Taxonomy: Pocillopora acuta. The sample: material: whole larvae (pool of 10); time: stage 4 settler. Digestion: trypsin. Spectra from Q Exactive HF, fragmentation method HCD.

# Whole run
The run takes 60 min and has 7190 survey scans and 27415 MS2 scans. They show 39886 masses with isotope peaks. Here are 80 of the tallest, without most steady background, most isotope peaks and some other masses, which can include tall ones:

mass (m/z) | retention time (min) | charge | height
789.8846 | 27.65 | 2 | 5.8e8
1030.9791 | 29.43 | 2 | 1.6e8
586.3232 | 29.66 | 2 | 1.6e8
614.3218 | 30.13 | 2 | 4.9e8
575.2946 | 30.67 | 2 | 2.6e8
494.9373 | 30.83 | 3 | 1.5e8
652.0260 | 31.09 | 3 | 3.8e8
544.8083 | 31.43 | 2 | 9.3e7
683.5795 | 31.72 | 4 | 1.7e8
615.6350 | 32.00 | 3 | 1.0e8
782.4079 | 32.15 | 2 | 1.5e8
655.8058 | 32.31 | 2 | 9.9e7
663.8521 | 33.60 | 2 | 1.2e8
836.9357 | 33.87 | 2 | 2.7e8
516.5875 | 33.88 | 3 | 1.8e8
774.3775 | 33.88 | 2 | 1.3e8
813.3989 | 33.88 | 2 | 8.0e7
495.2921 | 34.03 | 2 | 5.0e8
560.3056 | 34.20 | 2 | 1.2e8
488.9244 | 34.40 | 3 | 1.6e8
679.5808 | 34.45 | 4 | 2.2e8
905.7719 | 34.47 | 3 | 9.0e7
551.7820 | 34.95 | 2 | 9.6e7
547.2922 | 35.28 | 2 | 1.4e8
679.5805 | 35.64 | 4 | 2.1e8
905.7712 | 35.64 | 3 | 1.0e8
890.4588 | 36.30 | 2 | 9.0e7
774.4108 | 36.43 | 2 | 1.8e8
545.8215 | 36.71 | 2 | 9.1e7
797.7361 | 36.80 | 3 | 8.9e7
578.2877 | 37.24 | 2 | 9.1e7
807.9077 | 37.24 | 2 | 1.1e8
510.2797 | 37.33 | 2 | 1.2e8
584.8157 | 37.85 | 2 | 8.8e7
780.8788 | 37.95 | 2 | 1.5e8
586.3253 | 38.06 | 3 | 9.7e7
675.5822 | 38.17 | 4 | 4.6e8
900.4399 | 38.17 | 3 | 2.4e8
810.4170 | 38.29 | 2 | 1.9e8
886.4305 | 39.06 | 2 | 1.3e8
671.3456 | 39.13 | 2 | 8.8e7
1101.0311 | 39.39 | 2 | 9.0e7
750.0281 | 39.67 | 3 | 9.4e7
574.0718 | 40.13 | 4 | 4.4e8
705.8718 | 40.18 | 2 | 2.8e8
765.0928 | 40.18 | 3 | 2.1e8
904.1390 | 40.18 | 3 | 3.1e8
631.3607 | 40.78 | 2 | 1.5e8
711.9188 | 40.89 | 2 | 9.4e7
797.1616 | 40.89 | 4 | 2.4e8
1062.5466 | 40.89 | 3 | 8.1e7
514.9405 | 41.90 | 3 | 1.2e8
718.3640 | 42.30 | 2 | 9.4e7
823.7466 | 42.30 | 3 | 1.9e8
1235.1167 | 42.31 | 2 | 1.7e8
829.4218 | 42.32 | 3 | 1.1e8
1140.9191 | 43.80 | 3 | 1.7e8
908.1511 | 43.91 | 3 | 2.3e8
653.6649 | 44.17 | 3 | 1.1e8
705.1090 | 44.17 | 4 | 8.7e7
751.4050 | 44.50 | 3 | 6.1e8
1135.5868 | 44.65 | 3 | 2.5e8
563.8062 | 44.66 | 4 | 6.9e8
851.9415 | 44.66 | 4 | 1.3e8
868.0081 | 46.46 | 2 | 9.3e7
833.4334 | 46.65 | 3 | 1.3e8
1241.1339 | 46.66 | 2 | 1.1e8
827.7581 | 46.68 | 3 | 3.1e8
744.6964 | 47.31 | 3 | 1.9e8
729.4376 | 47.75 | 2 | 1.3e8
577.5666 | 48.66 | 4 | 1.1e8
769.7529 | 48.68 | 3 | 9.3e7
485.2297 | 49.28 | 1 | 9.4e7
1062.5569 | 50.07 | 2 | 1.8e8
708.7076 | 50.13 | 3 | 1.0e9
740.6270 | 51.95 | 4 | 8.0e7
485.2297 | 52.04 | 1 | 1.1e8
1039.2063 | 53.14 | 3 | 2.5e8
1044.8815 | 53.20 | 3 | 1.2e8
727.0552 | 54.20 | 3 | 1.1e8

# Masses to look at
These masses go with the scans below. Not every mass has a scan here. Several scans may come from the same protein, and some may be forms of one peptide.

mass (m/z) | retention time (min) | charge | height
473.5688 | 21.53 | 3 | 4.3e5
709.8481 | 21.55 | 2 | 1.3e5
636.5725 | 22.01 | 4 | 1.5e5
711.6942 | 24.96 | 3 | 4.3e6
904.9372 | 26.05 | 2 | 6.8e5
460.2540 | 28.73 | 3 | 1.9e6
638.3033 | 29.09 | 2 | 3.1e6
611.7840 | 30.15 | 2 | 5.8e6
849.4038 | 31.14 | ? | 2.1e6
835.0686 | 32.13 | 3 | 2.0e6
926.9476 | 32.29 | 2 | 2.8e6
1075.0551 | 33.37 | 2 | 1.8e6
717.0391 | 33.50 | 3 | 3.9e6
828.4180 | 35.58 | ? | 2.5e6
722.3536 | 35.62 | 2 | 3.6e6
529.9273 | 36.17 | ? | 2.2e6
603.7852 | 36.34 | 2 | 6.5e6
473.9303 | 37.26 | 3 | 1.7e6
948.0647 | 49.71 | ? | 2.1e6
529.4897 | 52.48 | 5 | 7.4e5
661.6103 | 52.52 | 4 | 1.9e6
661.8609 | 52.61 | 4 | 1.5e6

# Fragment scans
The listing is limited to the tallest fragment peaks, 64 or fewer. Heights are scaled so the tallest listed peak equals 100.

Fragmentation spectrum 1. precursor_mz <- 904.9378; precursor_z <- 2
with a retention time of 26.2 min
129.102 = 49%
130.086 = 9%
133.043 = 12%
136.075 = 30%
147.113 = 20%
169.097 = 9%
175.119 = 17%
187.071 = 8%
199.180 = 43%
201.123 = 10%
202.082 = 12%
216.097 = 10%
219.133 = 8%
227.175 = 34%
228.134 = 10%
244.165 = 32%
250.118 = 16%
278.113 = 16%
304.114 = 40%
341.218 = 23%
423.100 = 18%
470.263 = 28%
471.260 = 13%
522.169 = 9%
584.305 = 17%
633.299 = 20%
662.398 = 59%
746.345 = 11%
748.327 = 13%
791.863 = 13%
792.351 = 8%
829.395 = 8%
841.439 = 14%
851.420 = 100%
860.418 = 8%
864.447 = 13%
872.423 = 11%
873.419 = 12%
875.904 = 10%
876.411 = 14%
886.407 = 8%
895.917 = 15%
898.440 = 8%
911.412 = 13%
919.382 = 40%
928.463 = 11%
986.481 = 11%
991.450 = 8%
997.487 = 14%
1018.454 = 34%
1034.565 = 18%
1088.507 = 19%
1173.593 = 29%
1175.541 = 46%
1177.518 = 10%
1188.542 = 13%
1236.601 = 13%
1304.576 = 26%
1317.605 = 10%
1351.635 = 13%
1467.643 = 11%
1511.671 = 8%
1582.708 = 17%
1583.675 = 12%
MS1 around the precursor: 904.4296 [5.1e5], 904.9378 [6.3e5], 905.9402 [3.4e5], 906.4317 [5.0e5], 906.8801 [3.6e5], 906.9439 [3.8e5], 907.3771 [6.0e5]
Fragment annotation:
  147.113 y1+
  244.165 y2+
  470.263 y4+
  584.305 y5+
  841.439 y8+
  928.463 y9+
  1088.507 y10+
  1175.541 y11+
  1304.576 y12+
  1467.643 y13+
  227.175 b2+
  341.218 b3+
  129.102 y1-H2O+
  130.086 y1-NH3+
  199.180 a2+
  895.917 precursor-NH3++
  133.043 imm(C(cam))
  136.075 imm(Y)
Candidates:
1) LLNYESC(cam)SGSINPEPK with an M+1 precursor	0.99
Source protein: Uncharacterized protein (PMEA_00028198, A0AAU9XQE8, Pocillopora meandrina)

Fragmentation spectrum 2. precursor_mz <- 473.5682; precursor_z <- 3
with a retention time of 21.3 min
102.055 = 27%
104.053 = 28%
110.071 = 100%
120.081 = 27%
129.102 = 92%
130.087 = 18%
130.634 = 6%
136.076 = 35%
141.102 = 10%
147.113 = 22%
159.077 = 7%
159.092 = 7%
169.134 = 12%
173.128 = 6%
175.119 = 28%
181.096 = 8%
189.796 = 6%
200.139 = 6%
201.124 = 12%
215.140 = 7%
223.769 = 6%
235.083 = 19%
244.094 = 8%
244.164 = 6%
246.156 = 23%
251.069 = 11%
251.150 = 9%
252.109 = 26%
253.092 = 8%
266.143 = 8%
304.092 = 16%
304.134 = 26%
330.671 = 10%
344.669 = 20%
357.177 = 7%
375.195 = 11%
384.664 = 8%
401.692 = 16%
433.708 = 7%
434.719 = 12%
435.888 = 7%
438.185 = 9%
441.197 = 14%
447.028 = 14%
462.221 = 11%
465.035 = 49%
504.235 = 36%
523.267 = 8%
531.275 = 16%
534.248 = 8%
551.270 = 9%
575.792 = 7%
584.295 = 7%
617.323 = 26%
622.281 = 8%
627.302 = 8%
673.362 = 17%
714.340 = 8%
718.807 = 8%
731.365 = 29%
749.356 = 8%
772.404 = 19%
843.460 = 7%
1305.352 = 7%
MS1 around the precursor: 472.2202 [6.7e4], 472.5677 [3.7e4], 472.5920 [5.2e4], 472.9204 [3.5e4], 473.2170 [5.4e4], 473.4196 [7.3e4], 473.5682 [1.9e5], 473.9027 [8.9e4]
Fragment annotation:
  175.119 y1+
  246.156 y2+
  375.195 y3+
  504.235 y4+
  617.323 y5+
  731.365 y6+
  434.719 y7++
  584.295 y9++
  252.109 b2+
  438.185 b3+
  551.270 b4+
  344.669 b5++
  401.692 b6++
  714.340 y6-NH3+
  357.177 y6-H2O++
  575.792 y9-NH3++
  235.083 b2-NH3+
  534.248 b4-NH3+
  102.055 imm(E)
  110.071 imm(H)
  159.092 imm(W)
Candidates:
1) NHWLHNIEEAR	0.99
Source protein: Uncharacterized protein (pdam_00017406, A0A3M6V513, Pocillopora damicornis)

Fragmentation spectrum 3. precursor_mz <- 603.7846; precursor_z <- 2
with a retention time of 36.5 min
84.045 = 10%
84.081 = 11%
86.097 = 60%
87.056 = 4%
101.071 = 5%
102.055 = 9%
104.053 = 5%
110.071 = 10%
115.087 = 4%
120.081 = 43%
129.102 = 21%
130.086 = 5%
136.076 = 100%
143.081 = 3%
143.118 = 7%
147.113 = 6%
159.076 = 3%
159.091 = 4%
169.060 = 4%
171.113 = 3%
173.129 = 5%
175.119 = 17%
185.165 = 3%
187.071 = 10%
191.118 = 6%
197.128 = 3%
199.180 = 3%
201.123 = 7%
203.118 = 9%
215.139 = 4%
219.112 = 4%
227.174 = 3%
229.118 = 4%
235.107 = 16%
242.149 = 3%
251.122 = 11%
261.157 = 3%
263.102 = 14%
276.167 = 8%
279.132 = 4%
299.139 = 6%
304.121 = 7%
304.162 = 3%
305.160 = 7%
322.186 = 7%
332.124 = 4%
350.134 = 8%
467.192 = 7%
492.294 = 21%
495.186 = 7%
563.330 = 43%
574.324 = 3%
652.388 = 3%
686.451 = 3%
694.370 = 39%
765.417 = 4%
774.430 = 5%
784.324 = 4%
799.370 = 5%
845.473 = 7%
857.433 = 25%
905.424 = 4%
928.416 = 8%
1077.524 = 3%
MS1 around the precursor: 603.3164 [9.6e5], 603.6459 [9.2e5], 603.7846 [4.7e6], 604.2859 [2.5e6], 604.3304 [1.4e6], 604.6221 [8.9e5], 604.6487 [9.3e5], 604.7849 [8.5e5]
Fragment annotation:
  175.119 y1+
  322.186 y2+
  492.294 y4+
  563.330 y5+
  694.370 y6+
  857.433 y7+
  1077.524 y9+
  187.071 b2+
  350.134 b3+
  305.160 y2-NH3+
  169.060 b2-H2O+
  332.124 b3-H2O+
  495.186 b4-H2O+
  102.055 a1+
  159.076 a2+
  143.118 GI-CO internal
  171.113 GI internal
  242.149 AGI internal
  84.045 imm(E-H2O)
  86.097 imm(L/I)
  104.053 imm(M)
  120.081 imm(F)
  136.076 imm(Y)
Candidates:
1) EGYYMAGIFR	0.99
Source protein: Uncharacterized protein (pdam_00017406, A0A3M6V513, Pocillopora damicornis)

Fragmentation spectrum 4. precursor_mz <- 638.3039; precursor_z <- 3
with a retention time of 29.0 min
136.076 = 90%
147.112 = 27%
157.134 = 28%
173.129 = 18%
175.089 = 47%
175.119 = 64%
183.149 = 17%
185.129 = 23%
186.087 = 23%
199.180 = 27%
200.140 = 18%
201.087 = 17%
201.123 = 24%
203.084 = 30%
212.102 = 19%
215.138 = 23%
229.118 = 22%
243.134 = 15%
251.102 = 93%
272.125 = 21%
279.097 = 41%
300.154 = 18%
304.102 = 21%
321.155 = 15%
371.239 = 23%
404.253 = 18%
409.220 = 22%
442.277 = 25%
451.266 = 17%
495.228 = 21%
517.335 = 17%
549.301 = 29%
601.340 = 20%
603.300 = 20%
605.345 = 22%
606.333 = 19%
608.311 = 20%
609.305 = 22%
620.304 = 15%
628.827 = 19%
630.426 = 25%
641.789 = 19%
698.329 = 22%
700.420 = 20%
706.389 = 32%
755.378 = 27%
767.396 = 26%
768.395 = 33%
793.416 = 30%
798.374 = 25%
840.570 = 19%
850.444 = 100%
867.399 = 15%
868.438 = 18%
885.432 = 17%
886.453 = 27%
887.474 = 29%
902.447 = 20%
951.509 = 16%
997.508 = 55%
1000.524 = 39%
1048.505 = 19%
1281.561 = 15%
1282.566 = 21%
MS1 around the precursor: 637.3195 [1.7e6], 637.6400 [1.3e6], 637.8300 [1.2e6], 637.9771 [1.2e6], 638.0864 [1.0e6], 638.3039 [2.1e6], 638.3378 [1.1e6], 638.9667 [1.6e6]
Fragment annotation: no ion series assigned
Candidates: no peptide assigned

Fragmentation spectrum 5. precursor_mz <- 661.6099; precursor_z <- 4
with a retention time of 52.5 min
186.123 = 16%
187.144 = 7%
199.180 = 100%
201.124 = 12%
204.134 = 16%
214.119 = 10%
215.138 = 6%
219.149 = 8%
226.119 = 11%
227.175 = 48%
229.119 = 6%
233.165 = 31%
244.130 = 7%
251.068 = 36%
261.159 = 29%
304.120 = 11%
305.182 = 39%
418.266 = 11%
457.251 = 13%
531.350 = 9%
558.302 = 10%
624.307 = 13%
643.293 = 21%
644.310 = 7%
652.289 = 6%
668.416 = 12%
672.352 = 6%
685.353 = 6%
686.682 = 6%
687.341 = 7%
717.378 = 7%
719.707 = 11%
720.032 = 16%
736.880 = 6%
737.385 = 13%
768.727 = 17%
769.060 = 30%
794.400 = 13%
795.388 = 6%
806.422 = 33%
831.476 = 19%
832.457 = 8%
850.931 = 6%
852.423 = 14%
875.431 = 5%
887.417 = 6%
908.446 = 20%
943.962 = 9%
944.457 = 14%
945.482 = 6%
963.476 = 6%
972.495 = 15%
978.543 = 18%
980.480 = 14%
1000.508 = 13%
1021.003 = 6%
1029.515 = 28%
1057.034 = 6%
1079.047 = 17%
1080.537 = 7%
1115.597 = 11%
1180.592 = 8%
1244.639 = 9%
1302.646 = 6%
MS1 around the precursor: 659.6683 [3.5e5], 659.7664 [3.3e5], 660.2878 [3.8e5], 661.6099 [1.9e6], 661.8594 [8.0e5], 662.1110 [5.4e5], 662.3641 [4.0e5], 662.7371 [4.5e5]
Fragment annotation:
  204.134 y2+
  305.182 y3+
  418.266 y4+
  531.350 y5+
  668.416 y6+
  831.476 y7+
  978.543 y8+
  1115.597 y9+
  558.302 y9++
  1244.639 y10+
  672.352 y11++
  736.880 y12++
  794.400 y13++
  850.931 y14++
  908.446 y15++
  972.495 y16++
  1029.515 y17++
  686.682 y17+++
  1079.047 y18++
  719.707 y18+++
  768.727 y19+++
  806.422 y20+++
  227.175 b2+
  1057.034 b17++
  186.123 y2-H2O+
  201.124 y4-NH3++
  1021.003 y17-NH3++
  199.180 a2+
  187.144 IT-CO internal
  214.119 VN internal
  215.138 IT internal
  229.119 DI internal
  233.165 LF-CO internal
  244.130 KD internal
  261.159 LF internal
  769.060 y19+++ 13C
Candidates:
1) IILFVNKDIDEVEHFYHLITGK	0.99
Source protein: FAM124 domain-containing protein (pdam_00005903, A0A3M6TB73, Pocillopora damicornis)

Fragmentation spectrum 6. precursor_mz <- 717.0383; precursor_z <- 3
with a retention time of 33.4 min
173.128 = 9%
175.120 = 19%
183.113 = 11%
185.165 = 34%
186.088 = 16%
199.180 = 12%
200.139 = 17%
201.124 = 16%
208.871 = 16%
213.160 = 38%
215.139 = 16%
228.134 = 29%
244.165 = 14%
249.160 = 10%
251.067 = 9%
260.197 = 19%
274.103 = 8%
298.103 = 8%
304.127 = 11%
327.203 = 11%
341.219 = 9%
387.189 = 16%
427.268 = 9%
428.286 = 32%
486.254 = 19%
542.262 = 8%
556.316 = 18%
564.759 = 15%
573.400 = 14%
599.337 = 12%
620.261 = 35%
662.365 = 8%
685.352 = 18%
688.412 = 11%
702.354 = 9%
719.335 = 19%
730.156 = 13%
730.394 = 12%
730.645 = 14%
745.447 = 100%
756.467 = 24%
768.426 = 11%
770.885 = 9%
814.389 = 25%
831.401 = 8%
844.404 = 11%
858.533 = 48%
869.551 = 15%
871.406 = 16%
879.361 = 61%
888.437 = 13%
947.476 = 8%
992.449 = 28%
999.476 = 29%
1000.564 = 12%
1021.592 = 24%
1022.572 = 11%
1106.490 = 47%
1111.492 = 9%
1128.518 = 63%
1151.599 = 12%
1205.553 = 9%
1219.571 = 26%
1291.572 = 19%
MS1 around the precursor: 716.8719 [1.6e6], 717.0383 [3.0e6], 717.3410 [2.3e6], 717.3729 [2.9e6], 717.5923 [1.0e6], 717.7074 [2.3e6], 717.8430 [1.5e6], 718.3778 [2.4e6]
Fragment annotation:
  260.197 y2+
  573.400 y5+
  688.412 y6+
  745.447 y7+
  858.533 y8+
  1021.592 y9+
  427.268 b4+
  556.316 b5+
  685.352 b6+
  814.389 b7+
  871.406 b8+
  999.476 b9+
  1128.518 b10+
  564.759 b10++
  1291.572 b11+
  1111.492 b10-NH3+
  274.103 GDT internal
  387.189 LGDT internal
Candidates:
1) KGQLEEEGQEYLGDTLVIK	0.99
Source protein: Uncharacterized protein (PMEA_00006606, A0AAU9WKM4, Pocillopora meandrina)

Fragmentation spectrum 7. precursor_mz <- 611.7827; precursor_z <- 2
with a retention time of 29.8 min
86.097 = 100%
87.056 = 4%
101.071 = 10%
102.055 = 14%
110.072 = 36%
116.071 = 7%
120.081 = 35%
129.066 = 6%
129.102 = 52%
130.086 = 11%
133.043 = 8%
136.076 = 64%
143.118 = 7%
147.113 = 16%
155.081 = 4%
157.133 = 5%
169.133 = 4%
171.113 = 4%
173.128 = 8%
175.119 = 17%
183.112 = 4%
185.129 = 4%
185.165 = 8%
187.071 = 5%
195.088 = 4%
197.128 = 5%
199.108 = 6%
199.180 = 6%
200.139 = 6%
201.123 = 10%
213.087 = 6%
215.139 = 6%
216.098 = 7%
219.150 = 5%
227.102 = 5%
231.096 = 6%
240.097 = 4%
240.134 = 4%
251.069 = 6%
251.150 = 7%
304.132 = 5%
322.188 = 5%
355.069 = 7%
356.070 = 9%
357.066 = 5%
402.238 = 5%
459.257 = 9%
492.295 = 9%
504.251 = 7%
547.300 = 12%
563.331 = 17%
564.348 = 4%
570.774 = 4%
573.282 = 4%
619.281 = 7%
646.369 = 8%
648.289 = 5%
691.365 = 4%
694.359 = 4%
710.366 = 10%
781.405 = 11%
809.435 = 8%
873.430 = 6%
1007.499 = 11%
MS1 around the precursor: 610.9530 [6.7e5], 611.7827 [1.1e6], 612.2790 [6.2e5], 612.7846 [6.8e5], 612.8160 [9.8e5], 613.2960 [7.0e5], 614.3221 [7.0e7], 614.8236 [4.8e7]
Relative to scan 3, this peptide measures about 16.00 Da heavier. Shared peaks include scan 3's b2+, y1+, y2+, y4+ and y5+. Shifted by that mass: that scan's y6+ to 710.366, y7+ to 873.430.
Fragment annotation:
  175.119 y1+
  322.188 y2+
  492.295 y4+
  563.331 y5+
  710.366 y6+
  873.430 y7+
  187.071 b2+
  646.369 y6-CH4SO+
  809.435 y7-CH4SO+
  102.055 a1+
  101.071 AG-CO internal
  129.066 AG internal
  143.118 GI-CO internal
  171.113 GI internal
  86.097 imm(L/I)
  120.081 imm(F)
  136.076 imm(Y)
Candidates:
1) EGYYM(ox)AGIFR	0.99
Source protein: Uncharacterized protein (pdam_00017406, A0A3M6V513, Pocillopora damicornis)

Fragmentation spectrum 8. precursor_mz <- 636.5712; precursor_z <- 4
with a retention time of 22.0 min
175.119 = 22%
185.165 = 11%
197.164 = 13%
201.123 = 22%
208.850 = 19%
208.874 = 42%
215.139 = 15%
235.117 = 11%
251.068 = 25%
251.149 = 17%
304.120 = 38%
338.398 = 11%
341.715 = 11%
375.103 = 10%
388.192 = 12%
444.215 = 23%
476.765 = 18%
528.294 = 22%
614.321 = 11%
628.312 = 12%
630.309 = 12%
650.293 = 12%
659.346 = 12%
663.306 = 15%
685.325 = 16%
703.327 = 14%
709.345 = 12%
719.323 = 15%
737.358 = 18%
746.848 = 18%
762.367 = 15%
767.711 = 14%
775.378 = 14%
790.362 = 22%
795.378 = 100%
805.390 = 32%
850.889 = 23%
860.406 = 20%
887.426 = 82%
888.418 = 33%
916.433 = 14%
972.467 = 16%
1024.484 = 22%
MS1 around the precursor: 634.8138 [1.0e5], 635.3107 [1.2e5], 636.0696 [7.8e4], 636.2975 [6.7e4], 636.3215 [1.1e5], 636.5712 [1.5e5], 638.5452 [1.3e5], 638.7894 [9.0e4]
Fragment annotation:
  175.119 y1+
  719.323 y6+
  790.362 y7+
  887.426 y8+
  444.215 y8++
  1024.484 y9+
  746.848 y13++
  795.378 y14++
  916.433 y16++
  476.765 b8++
  850.889 y15-H2O++
  703.327 PPAHYH internal
Candidates:
1) KIFSPHLEPPAHYHPAAEESQR with an M+2 precursor	0.90
Source protein: FAM124 domain-containing protein (pdam_00005903, A0A3M6TB73, Pocillopora damicornis)

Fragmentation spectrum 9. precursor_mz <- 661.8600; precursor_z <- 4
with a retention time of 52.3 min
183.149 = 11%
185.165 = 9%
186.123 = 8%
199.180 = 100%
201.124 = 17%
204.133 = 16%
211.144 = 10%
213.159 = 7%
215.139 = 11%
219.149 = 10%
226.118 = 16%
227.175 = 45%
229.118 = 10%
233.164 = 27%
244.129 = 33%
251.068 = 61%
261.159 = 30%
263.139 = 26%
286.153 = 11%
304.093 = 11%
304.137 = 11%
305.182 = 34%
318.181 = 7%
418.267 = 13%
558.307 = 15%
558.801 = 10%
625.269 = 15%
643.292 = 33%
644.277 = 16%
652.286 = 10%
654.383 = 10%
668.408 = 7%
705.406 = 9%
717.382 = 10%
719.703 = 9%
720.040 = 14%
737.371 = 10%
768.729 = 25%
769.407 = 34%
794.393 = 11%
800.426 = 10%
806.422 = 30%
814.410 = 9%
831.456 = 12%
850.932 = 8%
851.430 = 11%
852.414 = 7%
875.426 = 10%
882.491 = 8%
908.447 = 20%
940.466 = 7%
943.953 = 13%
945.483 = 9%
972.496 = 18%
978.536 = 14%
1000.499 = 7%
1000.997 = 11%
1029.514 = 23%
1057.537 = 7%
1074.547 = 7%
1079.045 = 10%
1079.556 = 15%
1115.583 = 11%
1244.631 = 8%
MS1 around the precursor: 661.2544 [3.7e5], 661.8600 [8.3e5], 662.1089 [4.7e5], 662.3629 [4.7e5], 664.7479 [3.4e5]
Fragment annotation:
  204.133 y2+
  305.182 y3+
  418.267 y4+
  668.408 y6+
  831.456 y7+
  978.536 y8+
  1115.583 y9+
  558.307 y9++
  1244.631 y10+
  794.393 y13++
  850.932 y14++
  908.447 y15++
  972.496 y16++
  1029.514 y17++
  1079.045 y18++
  719.703 y18+++
  768.729 y19+++
  806.422 y20+++
  227.175 b2+
  186.123 y2-H2O+
  201.124 y4-NH3++
  199.180 a2+
  215.139 IT internal
  229.118 DI internal
  233.164 LF-CO internal
  244.129 KD internal
  261.159 LF internal
  720.040 y18+++ 13C
  851.430 y14++ 13C
  1079.556 y18++ 13C
Candidates:
1) IILFVNKDIDEVEHFYHLITGK with an M+1 precursor	0.98
Source protein: FAM124 domain-containing protein (pdam_00005903, A0A3M6TB73, Pocillopora damicornis)

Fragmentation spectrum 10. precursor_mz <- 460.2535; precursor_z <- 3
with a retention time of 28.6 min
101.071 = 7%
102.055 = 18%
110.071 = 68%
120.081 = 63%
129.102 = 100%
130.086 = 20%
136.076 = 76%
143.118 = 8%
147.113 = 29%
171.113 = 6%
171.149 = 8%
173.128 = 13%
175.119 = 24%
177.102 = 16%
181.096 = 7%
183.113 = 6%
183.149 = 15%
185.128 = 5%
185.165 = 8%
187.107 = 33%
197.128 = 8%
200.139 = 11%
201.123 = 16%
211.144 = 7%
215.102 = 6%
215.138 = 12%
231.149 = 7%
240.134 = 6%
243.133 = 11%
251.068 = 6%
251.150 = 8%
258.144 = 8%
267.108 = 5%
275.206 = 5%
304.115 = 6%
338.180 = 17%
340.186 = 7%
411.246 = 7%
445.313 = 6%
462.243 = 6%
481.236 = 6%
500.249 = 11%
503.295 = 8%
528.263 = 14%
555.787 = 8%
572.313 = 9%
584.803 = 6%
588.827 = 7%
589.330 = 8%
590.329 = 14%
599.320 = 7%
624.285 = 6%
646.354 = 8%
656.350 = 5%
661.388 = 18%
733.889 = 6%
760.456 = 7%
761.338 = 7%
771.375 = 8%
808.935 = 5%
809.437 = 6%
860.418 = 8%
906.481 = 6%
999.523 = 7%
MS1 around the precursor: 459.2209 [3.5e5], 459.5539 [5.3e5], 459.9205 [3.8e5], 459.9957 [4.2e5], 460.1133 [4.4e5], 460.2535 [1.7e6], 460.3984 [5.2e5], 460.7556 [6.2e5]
Fragment annotation:
  175.119 y1+
  503.295 y5+
  590.329 y6+
  338.180 b6++
  572.313 y6-H2O+
  101.071 imm(Q)
  120.081 imm(F)
Candidates:
1) GKFQVDLSGTGLR with an M+1 precursor	0.65
2) other	0.35
Source protein: Uncharacterized protein (PMEA_00028198, A0AAU9XQE8, Pocillopora meandrina), if the peptide is right

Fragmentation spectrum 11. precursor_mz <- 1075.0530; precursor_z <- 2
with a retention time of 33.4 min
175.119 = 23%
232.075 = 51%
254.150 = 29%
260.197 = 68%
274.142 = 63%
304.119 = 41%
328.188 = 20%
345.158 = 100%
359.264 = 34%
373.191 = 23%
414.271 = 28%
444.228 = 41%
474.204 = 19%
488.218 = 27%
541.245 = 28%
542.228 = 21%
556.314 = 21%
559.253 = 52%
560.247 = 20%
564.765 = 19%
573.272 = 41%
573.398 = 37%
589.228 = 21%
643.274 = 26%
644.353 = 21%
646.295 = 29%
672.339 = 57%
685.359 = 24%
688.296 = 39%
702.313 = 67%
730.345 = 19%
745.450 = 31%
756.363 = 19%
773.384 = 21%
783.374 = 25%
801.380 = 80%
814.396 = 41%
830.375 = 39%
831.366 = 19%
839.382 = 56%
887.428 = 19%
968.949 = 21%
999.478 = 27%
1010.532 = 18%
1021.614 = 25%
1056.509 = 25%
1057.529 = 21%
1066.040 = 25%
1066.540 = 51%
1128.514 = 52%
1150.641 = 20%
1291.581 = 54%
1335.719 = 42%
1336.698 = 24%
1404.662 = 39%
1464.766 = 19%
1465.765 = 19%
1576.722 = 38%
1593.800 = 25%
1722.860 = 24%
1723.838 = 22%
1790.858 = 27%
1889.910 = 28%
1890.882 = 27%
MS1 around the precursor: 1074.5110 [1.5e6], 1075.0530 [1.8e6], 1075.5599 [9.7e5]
Same neutral mass as scan 6, in a different charge state and at about the same time. The peaks in common include scan 6's b7+, b9+, b10+, b10++, b11+, y2+, y5+ and y7+.
Fragment annotation:
  260.197 y2+
  359.264 y3+
  573.398 y5+
  745.450 y7+
  1150.641 y10+
  1335.719 y12+
  1464.766 y13+
  1593.800 y14+
  1722.860 y15+
  556.314 b5+
  685.359 b6+
  814.396 b7+
  999.478 b9+
  1128.514 b10+
  564.765 b10++
  1291.581 b11+
  646.295 b11++
  1404.662 b12+
  1576.722 b14+
  839.382 b15++
  1790.858 b16+
  1889.910 b17+
  830.375 b15-H2O++
  887.428 b16-NH3++
  1066.040 precursor-H2O++
  1066.540 precursor-NH3++
  1465.765 y13+ 13C
Candidates:
1) KGQLEEEGQEYLGDTLVIK	0.99
Source protein: Uncharacterized protein (PMEA_00006606, A0AAU9WKM4, Pocillopora meandrina)

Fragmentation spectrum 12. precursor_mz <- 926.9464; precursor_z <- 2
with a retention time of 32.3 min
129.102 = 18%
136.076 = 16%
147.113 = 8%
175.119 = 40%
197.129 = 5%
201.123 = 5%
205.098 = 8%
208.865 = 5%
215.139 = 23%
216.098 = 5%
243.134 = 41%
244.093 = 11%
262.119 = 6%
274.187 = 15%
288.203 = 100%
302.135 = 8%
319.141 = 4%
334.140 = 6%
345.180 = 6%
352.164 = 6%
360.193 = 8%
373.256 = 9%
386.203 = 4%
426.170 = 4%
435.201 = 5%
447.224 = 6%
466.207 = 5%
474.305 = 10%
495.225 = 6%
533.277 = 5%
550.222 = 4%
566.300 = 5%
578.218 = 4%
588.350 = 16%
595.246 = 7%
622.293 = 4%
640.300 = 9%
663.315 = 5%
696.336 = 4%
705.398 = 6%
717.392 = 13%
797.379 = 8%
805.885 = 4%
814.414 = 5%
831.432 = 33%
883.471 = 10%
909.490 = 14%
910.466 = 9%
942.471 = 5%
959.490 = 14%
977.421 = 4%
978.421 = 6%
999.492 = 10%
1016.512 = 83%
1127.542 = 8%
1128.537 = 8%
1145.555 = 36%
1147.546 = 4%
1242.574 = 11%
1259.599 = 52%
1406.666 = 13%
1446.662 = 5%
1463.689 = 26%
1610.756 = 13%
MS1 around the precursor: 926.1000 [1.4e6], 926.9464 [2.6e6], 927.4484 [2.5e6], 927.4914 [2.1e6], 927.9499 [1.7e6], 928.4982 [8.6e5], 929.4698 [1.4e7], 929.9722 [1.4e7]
Fragment annotation:
  175.119 y1+
  274.187 y2+
  373.256 y3+
  474.305 y4+
  588.350 y5+
  717.392 y6+
  831.432 y7+
  959.490 y8+
  1016.512 y9+
  1145.555 y10+
  1259.599 y11+
  1406.666 y12+
  1463.689 y13+
  1610.756 y14+
  805.885 y14++
  243.134 b2+
  447.224 b4+
  942.471 y8-NH3+
  999.492 y9-NH3+
  1127.542 y10-H2O+
  1128.537 y10-NH3+
  1242.574 y11-NH3+
  1446.662 y13-NH3+
  215.139 a2+
  201.123 TV internal
  205.098 FG internal
  216.098 NT internal
  244.093 NE internal
  262.119 FN internal
  319.141 GFN internal
  334.140 EFG internal
  352.164 FGF internal
  466.207 FGFN internal
Candidates:
1) IEFGFNEGQNENTVVR	0.99
Source protein: VWFA domain-containing protein (pdam_00004422, A0A3M6USS9, Pocillopora damicornis)

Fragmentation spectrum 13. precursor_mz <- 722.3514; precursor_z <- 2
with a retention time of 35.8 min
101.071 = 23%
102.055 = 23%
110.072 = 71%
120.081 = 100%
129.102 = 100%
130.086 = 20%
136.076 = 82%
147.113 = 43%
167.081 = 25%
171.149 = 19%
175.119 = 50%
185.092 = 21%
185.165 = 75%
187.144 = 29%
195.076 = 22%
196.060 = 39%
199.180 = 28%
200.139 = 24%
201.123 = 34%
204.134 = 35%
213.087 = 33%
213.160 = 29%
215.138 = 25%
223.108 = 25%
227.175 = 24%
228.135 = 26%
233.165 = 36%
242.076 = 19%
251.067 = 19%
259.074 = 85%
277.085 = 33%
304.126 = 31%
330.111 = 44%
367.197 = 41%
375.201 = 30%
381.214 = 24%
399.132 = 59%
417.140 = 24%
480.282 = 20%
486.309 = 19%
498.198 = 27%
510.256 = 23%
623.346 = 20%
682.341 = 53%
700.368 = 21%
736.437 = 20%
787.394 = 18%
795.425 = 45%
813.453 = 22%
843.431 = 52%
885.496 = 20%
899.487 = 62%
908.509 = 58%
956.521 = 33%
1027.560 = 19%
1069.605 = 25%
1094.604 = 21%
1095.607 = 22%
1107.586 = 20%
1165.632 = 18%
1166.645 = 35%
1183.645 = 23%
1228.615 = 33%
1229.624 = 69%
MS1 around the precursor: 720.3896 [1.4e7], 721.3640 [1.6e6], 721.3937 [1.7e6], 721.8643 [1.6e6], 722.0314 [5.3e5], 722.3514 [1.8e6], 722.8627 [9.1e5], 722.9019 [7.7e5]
Fragment annotation:
  147.113 y1+
  381.214 y3+
  510.256 y4+
  623.346 y5+
  736.437 y6+
  899.487 y7+
  1069.605 y9+
  129.102 y1-H2O+
  130.086 y1-NH3+
  200.139 y2-H2O+
  201.123 y2-NH3+
  242.076 b3-H2O+
  102.055 imm(E)
  136.076 imm(Y)
Candidates:
1) GSDDGIYLIEYAK	0.99
Source protein: Uncharacterized protein (pdam_00017406, A0A3M6V513, Pocillopora damicornis)

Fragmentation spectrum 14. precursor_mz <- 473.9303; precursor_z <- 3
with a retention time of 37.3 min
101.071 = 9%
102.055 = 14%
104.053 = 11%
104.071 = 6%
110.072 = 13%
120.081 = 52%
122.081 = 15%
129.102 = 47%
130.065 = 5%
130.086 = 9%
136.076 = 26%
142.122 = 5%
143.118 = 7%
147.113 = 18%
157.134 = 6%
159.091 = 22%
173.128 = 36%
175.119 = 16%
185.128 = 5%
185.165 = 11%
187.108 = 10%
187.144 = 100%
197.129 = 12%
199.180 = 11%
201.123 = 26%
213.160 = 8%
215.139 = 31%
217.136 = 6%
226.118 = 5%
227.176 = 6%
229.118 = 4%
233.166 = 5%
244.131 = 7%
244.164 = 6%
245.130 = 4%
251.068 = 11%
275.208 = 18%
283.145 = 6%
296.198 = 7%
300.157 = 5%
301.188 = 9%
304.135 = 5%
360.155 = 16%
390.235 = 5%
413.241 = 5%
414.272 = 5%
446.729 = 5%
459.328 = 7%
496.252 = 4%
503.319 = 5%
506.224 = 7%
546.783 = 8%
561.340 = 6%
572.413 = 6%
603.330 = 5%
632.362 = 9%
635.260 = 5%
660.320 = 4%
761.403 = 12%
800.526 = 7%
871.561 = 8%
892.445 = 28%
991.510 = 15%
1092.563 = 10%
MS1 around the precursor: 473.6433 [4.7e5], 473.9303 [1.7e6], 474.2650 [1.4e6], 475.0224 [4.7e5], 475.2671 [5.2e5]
Fragment annotation:
  147.113 y1+
  275.208 y2+
  390.235 y3+
  503.319 y4+
  632.362 y5+
  761.403 y6+
  892.445 y7+
  446.729 y7++
  991.510 y8+
  1092.563 y9+
  546.783 y9++
  603.330 y10++
  215.139 b2+
  129.102 y1-H2O+
  130.086 y1-NH3+
  187.108 y3-NH3++
  197.129 b2-H2O+
  187.144 a2+
  102.055 imm(E)
  104.053 imm(M)
Candidates:
1) TLITVMEELDKK	0.99
Source protein: Biogenesis of lysosome-related organelles complex 1 subunit 2 (PMEA_00026444, A0AAU9XLC8, Pocillopora meandrina)
Probable co-eluting peptide: KDDFENASLADILALKK (4+, m/z 473.51): b2+ 244.131, y4+ 459.328, b4+ 506.224, y5+ 572.413, y7+ 800.526, y8+ 871.561

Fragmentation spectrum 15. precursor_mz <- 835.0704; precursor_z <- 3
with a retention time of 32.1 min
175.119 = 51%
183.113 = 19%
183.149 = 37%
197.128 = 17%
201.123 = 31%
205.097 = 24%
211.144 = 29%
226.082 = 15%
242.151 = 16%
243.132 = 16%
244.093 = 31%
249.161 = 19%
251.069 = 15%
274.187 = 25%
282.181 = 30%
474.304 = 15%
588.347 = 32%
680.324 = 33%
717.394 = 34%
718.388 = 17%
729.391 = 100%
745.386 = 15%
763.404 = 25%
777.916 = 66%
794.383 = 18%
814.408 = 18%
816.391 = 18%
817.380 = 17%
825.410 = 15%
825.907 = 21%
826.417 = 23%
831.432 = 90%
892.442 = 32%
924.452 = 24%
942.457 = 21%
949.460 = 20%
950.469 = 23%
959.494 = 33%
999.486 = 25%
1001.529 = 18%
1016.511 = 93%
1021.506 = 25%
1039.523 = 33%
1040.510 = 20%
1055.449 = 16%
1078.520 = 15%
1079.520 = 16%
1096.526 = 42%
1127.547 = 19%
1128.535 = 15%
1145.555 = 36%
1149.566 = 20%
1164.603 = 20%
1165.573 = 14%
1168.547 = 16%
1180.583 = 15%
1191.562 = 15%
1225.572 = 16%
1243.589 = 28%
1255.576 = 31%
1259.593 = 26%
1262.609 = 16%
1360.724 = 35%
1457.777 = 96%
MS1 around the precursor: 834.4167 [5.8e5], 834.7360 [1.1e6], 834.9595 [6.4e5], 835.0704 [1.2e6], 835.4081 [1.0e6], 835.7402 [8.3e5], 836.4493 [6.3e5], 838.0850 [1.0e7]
Fragment annotation:
  175.119 y1+
  274.187 y2+
  474.304 y4+
  588.347 y5+
  717.394 y6+
  831.432 y7+
  959.494 y8+
  1016.511 y9+
  1145.555 y10+
  1259.593 y11+
  1149.566 y20++
  205.097 b2+
  763.404 b7+
  892.442 b8+
  1039.523 b9+
  1096.526 b10+
  1243.589 b11+
  814.408 y7-NH3+
  942.457 y8-NH3+
  999.486 y9-NH3+
  1127.547 y10-H2O+
  1128.535 y10-NH3+
  745.386 b7-H2O+
  1021.506 b9-H2O+
  1078.520 b10-H2O+
  1079.520 b10-NH3+
  1225.572 b11-H2O+
  183.113 TV-H2O internal
  201.123 TV internal
  226.082 NE-H2O internal
  243.132 IE internal
  244.093 NE internal
Candidates:
1) FGETSKIEFGFNEGQNENTVVR with an M+1 precursor	0.99
Source protein: VWFA domain-containing protein (pdam_00004422, A0A3M6USS9, Pocillopora damicornis)

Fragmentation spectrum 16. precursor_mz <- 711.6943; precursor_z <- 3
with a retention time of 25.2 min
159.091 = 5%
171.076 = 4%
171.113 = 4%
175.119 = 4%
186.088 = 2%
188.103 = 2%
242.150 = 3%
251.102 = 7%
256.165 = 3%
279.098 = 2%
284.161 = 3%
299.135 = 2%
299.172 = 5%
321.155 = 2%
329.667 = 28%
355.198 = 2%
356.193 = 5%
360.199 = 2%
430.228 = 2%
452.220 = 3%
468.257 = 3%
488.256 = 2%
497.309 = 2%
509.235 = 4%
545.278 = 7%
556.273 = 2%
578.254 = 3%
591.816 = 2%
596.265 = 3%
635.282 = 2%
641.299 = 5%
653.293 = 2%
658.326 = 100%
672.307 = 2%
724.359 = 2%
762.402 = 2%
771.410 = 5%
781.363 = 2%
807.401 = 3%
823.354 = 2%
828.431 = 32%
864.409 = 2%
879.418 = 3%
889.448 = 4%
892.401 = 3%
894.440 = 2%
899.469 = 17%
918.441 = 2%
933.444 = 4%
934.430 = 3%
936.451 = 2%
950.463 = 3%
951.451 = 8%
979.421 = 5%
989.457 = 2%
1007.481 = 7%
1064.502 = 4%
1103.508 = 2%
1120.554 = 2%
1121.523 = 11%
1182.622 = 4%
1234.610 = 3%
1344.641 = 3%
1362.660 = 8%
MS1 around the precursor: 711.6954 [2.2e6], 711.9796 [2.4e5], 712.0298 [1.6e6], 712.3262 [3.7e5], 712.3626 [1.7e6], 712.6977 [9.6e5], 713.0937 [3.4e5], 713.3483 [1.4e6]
Fragment annotation:
  175.119 y1+
  360.199 y3+
  488.256 y4+
  545.278 y5+
  658.326 y6+
  329.667 y6++
  771.410 y7+
  828.431 y8+
  899.469 y9+
  1182.622 y12+
  591.816 y12++
  889.448 y19++
  171.113 b2+
  299.172 b3+
  356.193 b4+
  807.401 b9+
  951.451 b11+
  1064.502 b12+
  1121.523 b13+
  1234.610 b14+
  1362.660 b16+
  641.299 y6-NH3+
  321.155 y6-NH3++
  933.444 b11-H2O+
  934.430 b11-NH3+
  1103.508 b13-H2O+
  171.076 GP(ox) internal
  186.088 QG internal
  242.150 LQ internal
  284.161 P(ox)GL internal
  299.135 QGP(ox) internal
  355.198 P(ox)GLA internal
  509.235 P(ox)P(ox)GPAG internal
Candidates:
1) GLQGP(ox)P(ox)GPAGSP(ox)GLAGLP(ox)GQQGR	0.40
2) GLQGPP(ox)GP(ox)AGSP(ox)GLAGLP(ox)GQQGR	0.30
3) other	0.30
The doubt is over which residue is modified.
Source protein: Fibrillar collagen NC1 domain-containing protein (PMEA_00014102, A0AAU9WZE1, Pocillopora meandrina), if the peptide is right

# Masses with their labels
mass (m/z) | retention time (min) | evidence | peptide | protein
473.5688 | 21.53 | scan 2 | NHWLHNIEEAR | Uncharacterized protein (A0A3M6V513)
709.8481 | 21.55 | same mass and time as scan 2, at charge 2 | NHWLHNIEEAR | Uncharacterized protein (A0A3M6V513)
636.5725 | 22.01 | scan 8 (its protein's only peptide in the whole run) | KIFSPHLEPPAHYHPAAEESQR with an M+2 precursor | FAM124 domain-containing protein (A0A3M6TB73) (rests on one peptide)
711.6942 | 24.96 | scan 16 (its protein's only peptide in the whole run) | GLQGP(ox)P(ox)GPAGSP(ox)GLAGLP(ox)GQQGR (only a guess) | Fibrillar collagen NC1 domain-containing protein (A0AAU9WZE1), if the peptide is right (rests on one peptide)
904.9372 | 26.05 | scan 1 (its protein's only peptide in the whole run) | LLNYESC(cam)SGSINPEPK with an M+1 precursor | Uncharacterized protein (A0AAU9XQE8) (rests on one peptide)
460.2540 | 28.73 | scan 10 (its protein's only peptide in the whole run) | GKFQVDLSGTGLR with an M+1 precursor (uncertain) | Uncharacterized protein (A0AAU9XQE8), if the peptide is right (rests on one peptide)
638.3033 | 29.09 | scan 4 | unassigned | -
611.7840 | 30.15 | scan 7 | EGYYM(ox)AGIFR | Uncharacterized protein (A0A3M6V513)
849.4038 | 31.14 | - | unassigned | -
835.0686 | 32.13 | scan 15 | FGETSKIEFGFNEGQNENTVVR with an M+1 precursor | VWFA domain-containing protein (A0A3M6USS9)
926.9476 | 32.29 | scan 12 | IEFGFNEGQNENTVVR | VWFA domain-containing protein (A0A3M6USS9)
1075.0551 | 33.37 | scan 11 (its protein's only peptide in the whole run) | KGQLEEEGQEYLGDTLVIK | Uncharacterized protein (A0AAU9WKM4) (rests on one peptide)
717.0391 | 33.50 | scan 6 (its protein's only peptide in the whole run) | KGQLEEEGQEYLGDTLVIK | Uncharacterized protein (A0AAU9WKM4) (rests on one peptide)
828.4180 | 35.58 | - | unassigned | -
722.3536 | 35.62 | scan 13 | GSDDGIYLIEYAK | Uncharacterized protein (A0A3M6V513)
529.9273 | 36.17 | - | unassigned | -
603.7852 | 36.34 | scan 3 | EGYYMAGIFR | Uncharacterized protein (A0A3M6V513)
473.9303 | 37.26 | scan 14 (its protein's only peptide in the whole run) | TLITVMEELDKK | Biogenesis of lysosome-related organelles complex 1 subunit 2 (A0AAU9XLC8) (rests on one peptide)
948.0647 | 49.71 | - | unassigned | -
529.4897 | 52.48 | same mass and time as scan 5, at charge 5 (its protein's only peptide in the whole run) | IILFVNKDIDEVEHFYHLITGK | FAM124 domain-containing protein (A0A3M6TB73) (rests on one peptide)
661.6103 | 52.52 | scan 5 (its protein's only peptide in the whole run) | IILFVNKDIDEVEHFYHLITGK | FAM124 domain-containing protein (A0A3M6TB73) (rests on one peptide)
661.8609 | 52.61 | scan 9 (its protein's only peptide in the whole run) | IILFVNKDIDEVEHFYHLITGK with an M+1 precursor | FAM124 domain-containing protein (A0A3M6TB73) (rests on one peptide)

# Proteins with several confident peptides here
- Scans 2, 3, 7 and 13: 3 peptides of Uncharacterized protein (pdam_00017406, A0A3M6V513, Pocillopora damicornis). These scans cover residues 3174-3186, 3234-3244 and 3278-3287 of its 3489 residues.
- Scans 5, 8 and 9: 2 peptides of FAM124 domain-containing protein (pdam_00005903, A0A3M6TB73, Pocillopora damicornis). These scans cover residues 48-69 and 324-345 of its 433 residues.
- Scans 12 and 15: 2 peptides of VWFA domain-containing protein (pdam_00004422, A0A3M6USS9, Pocillopora damicornis). These scans cover residues 75-96 of its 239 residues.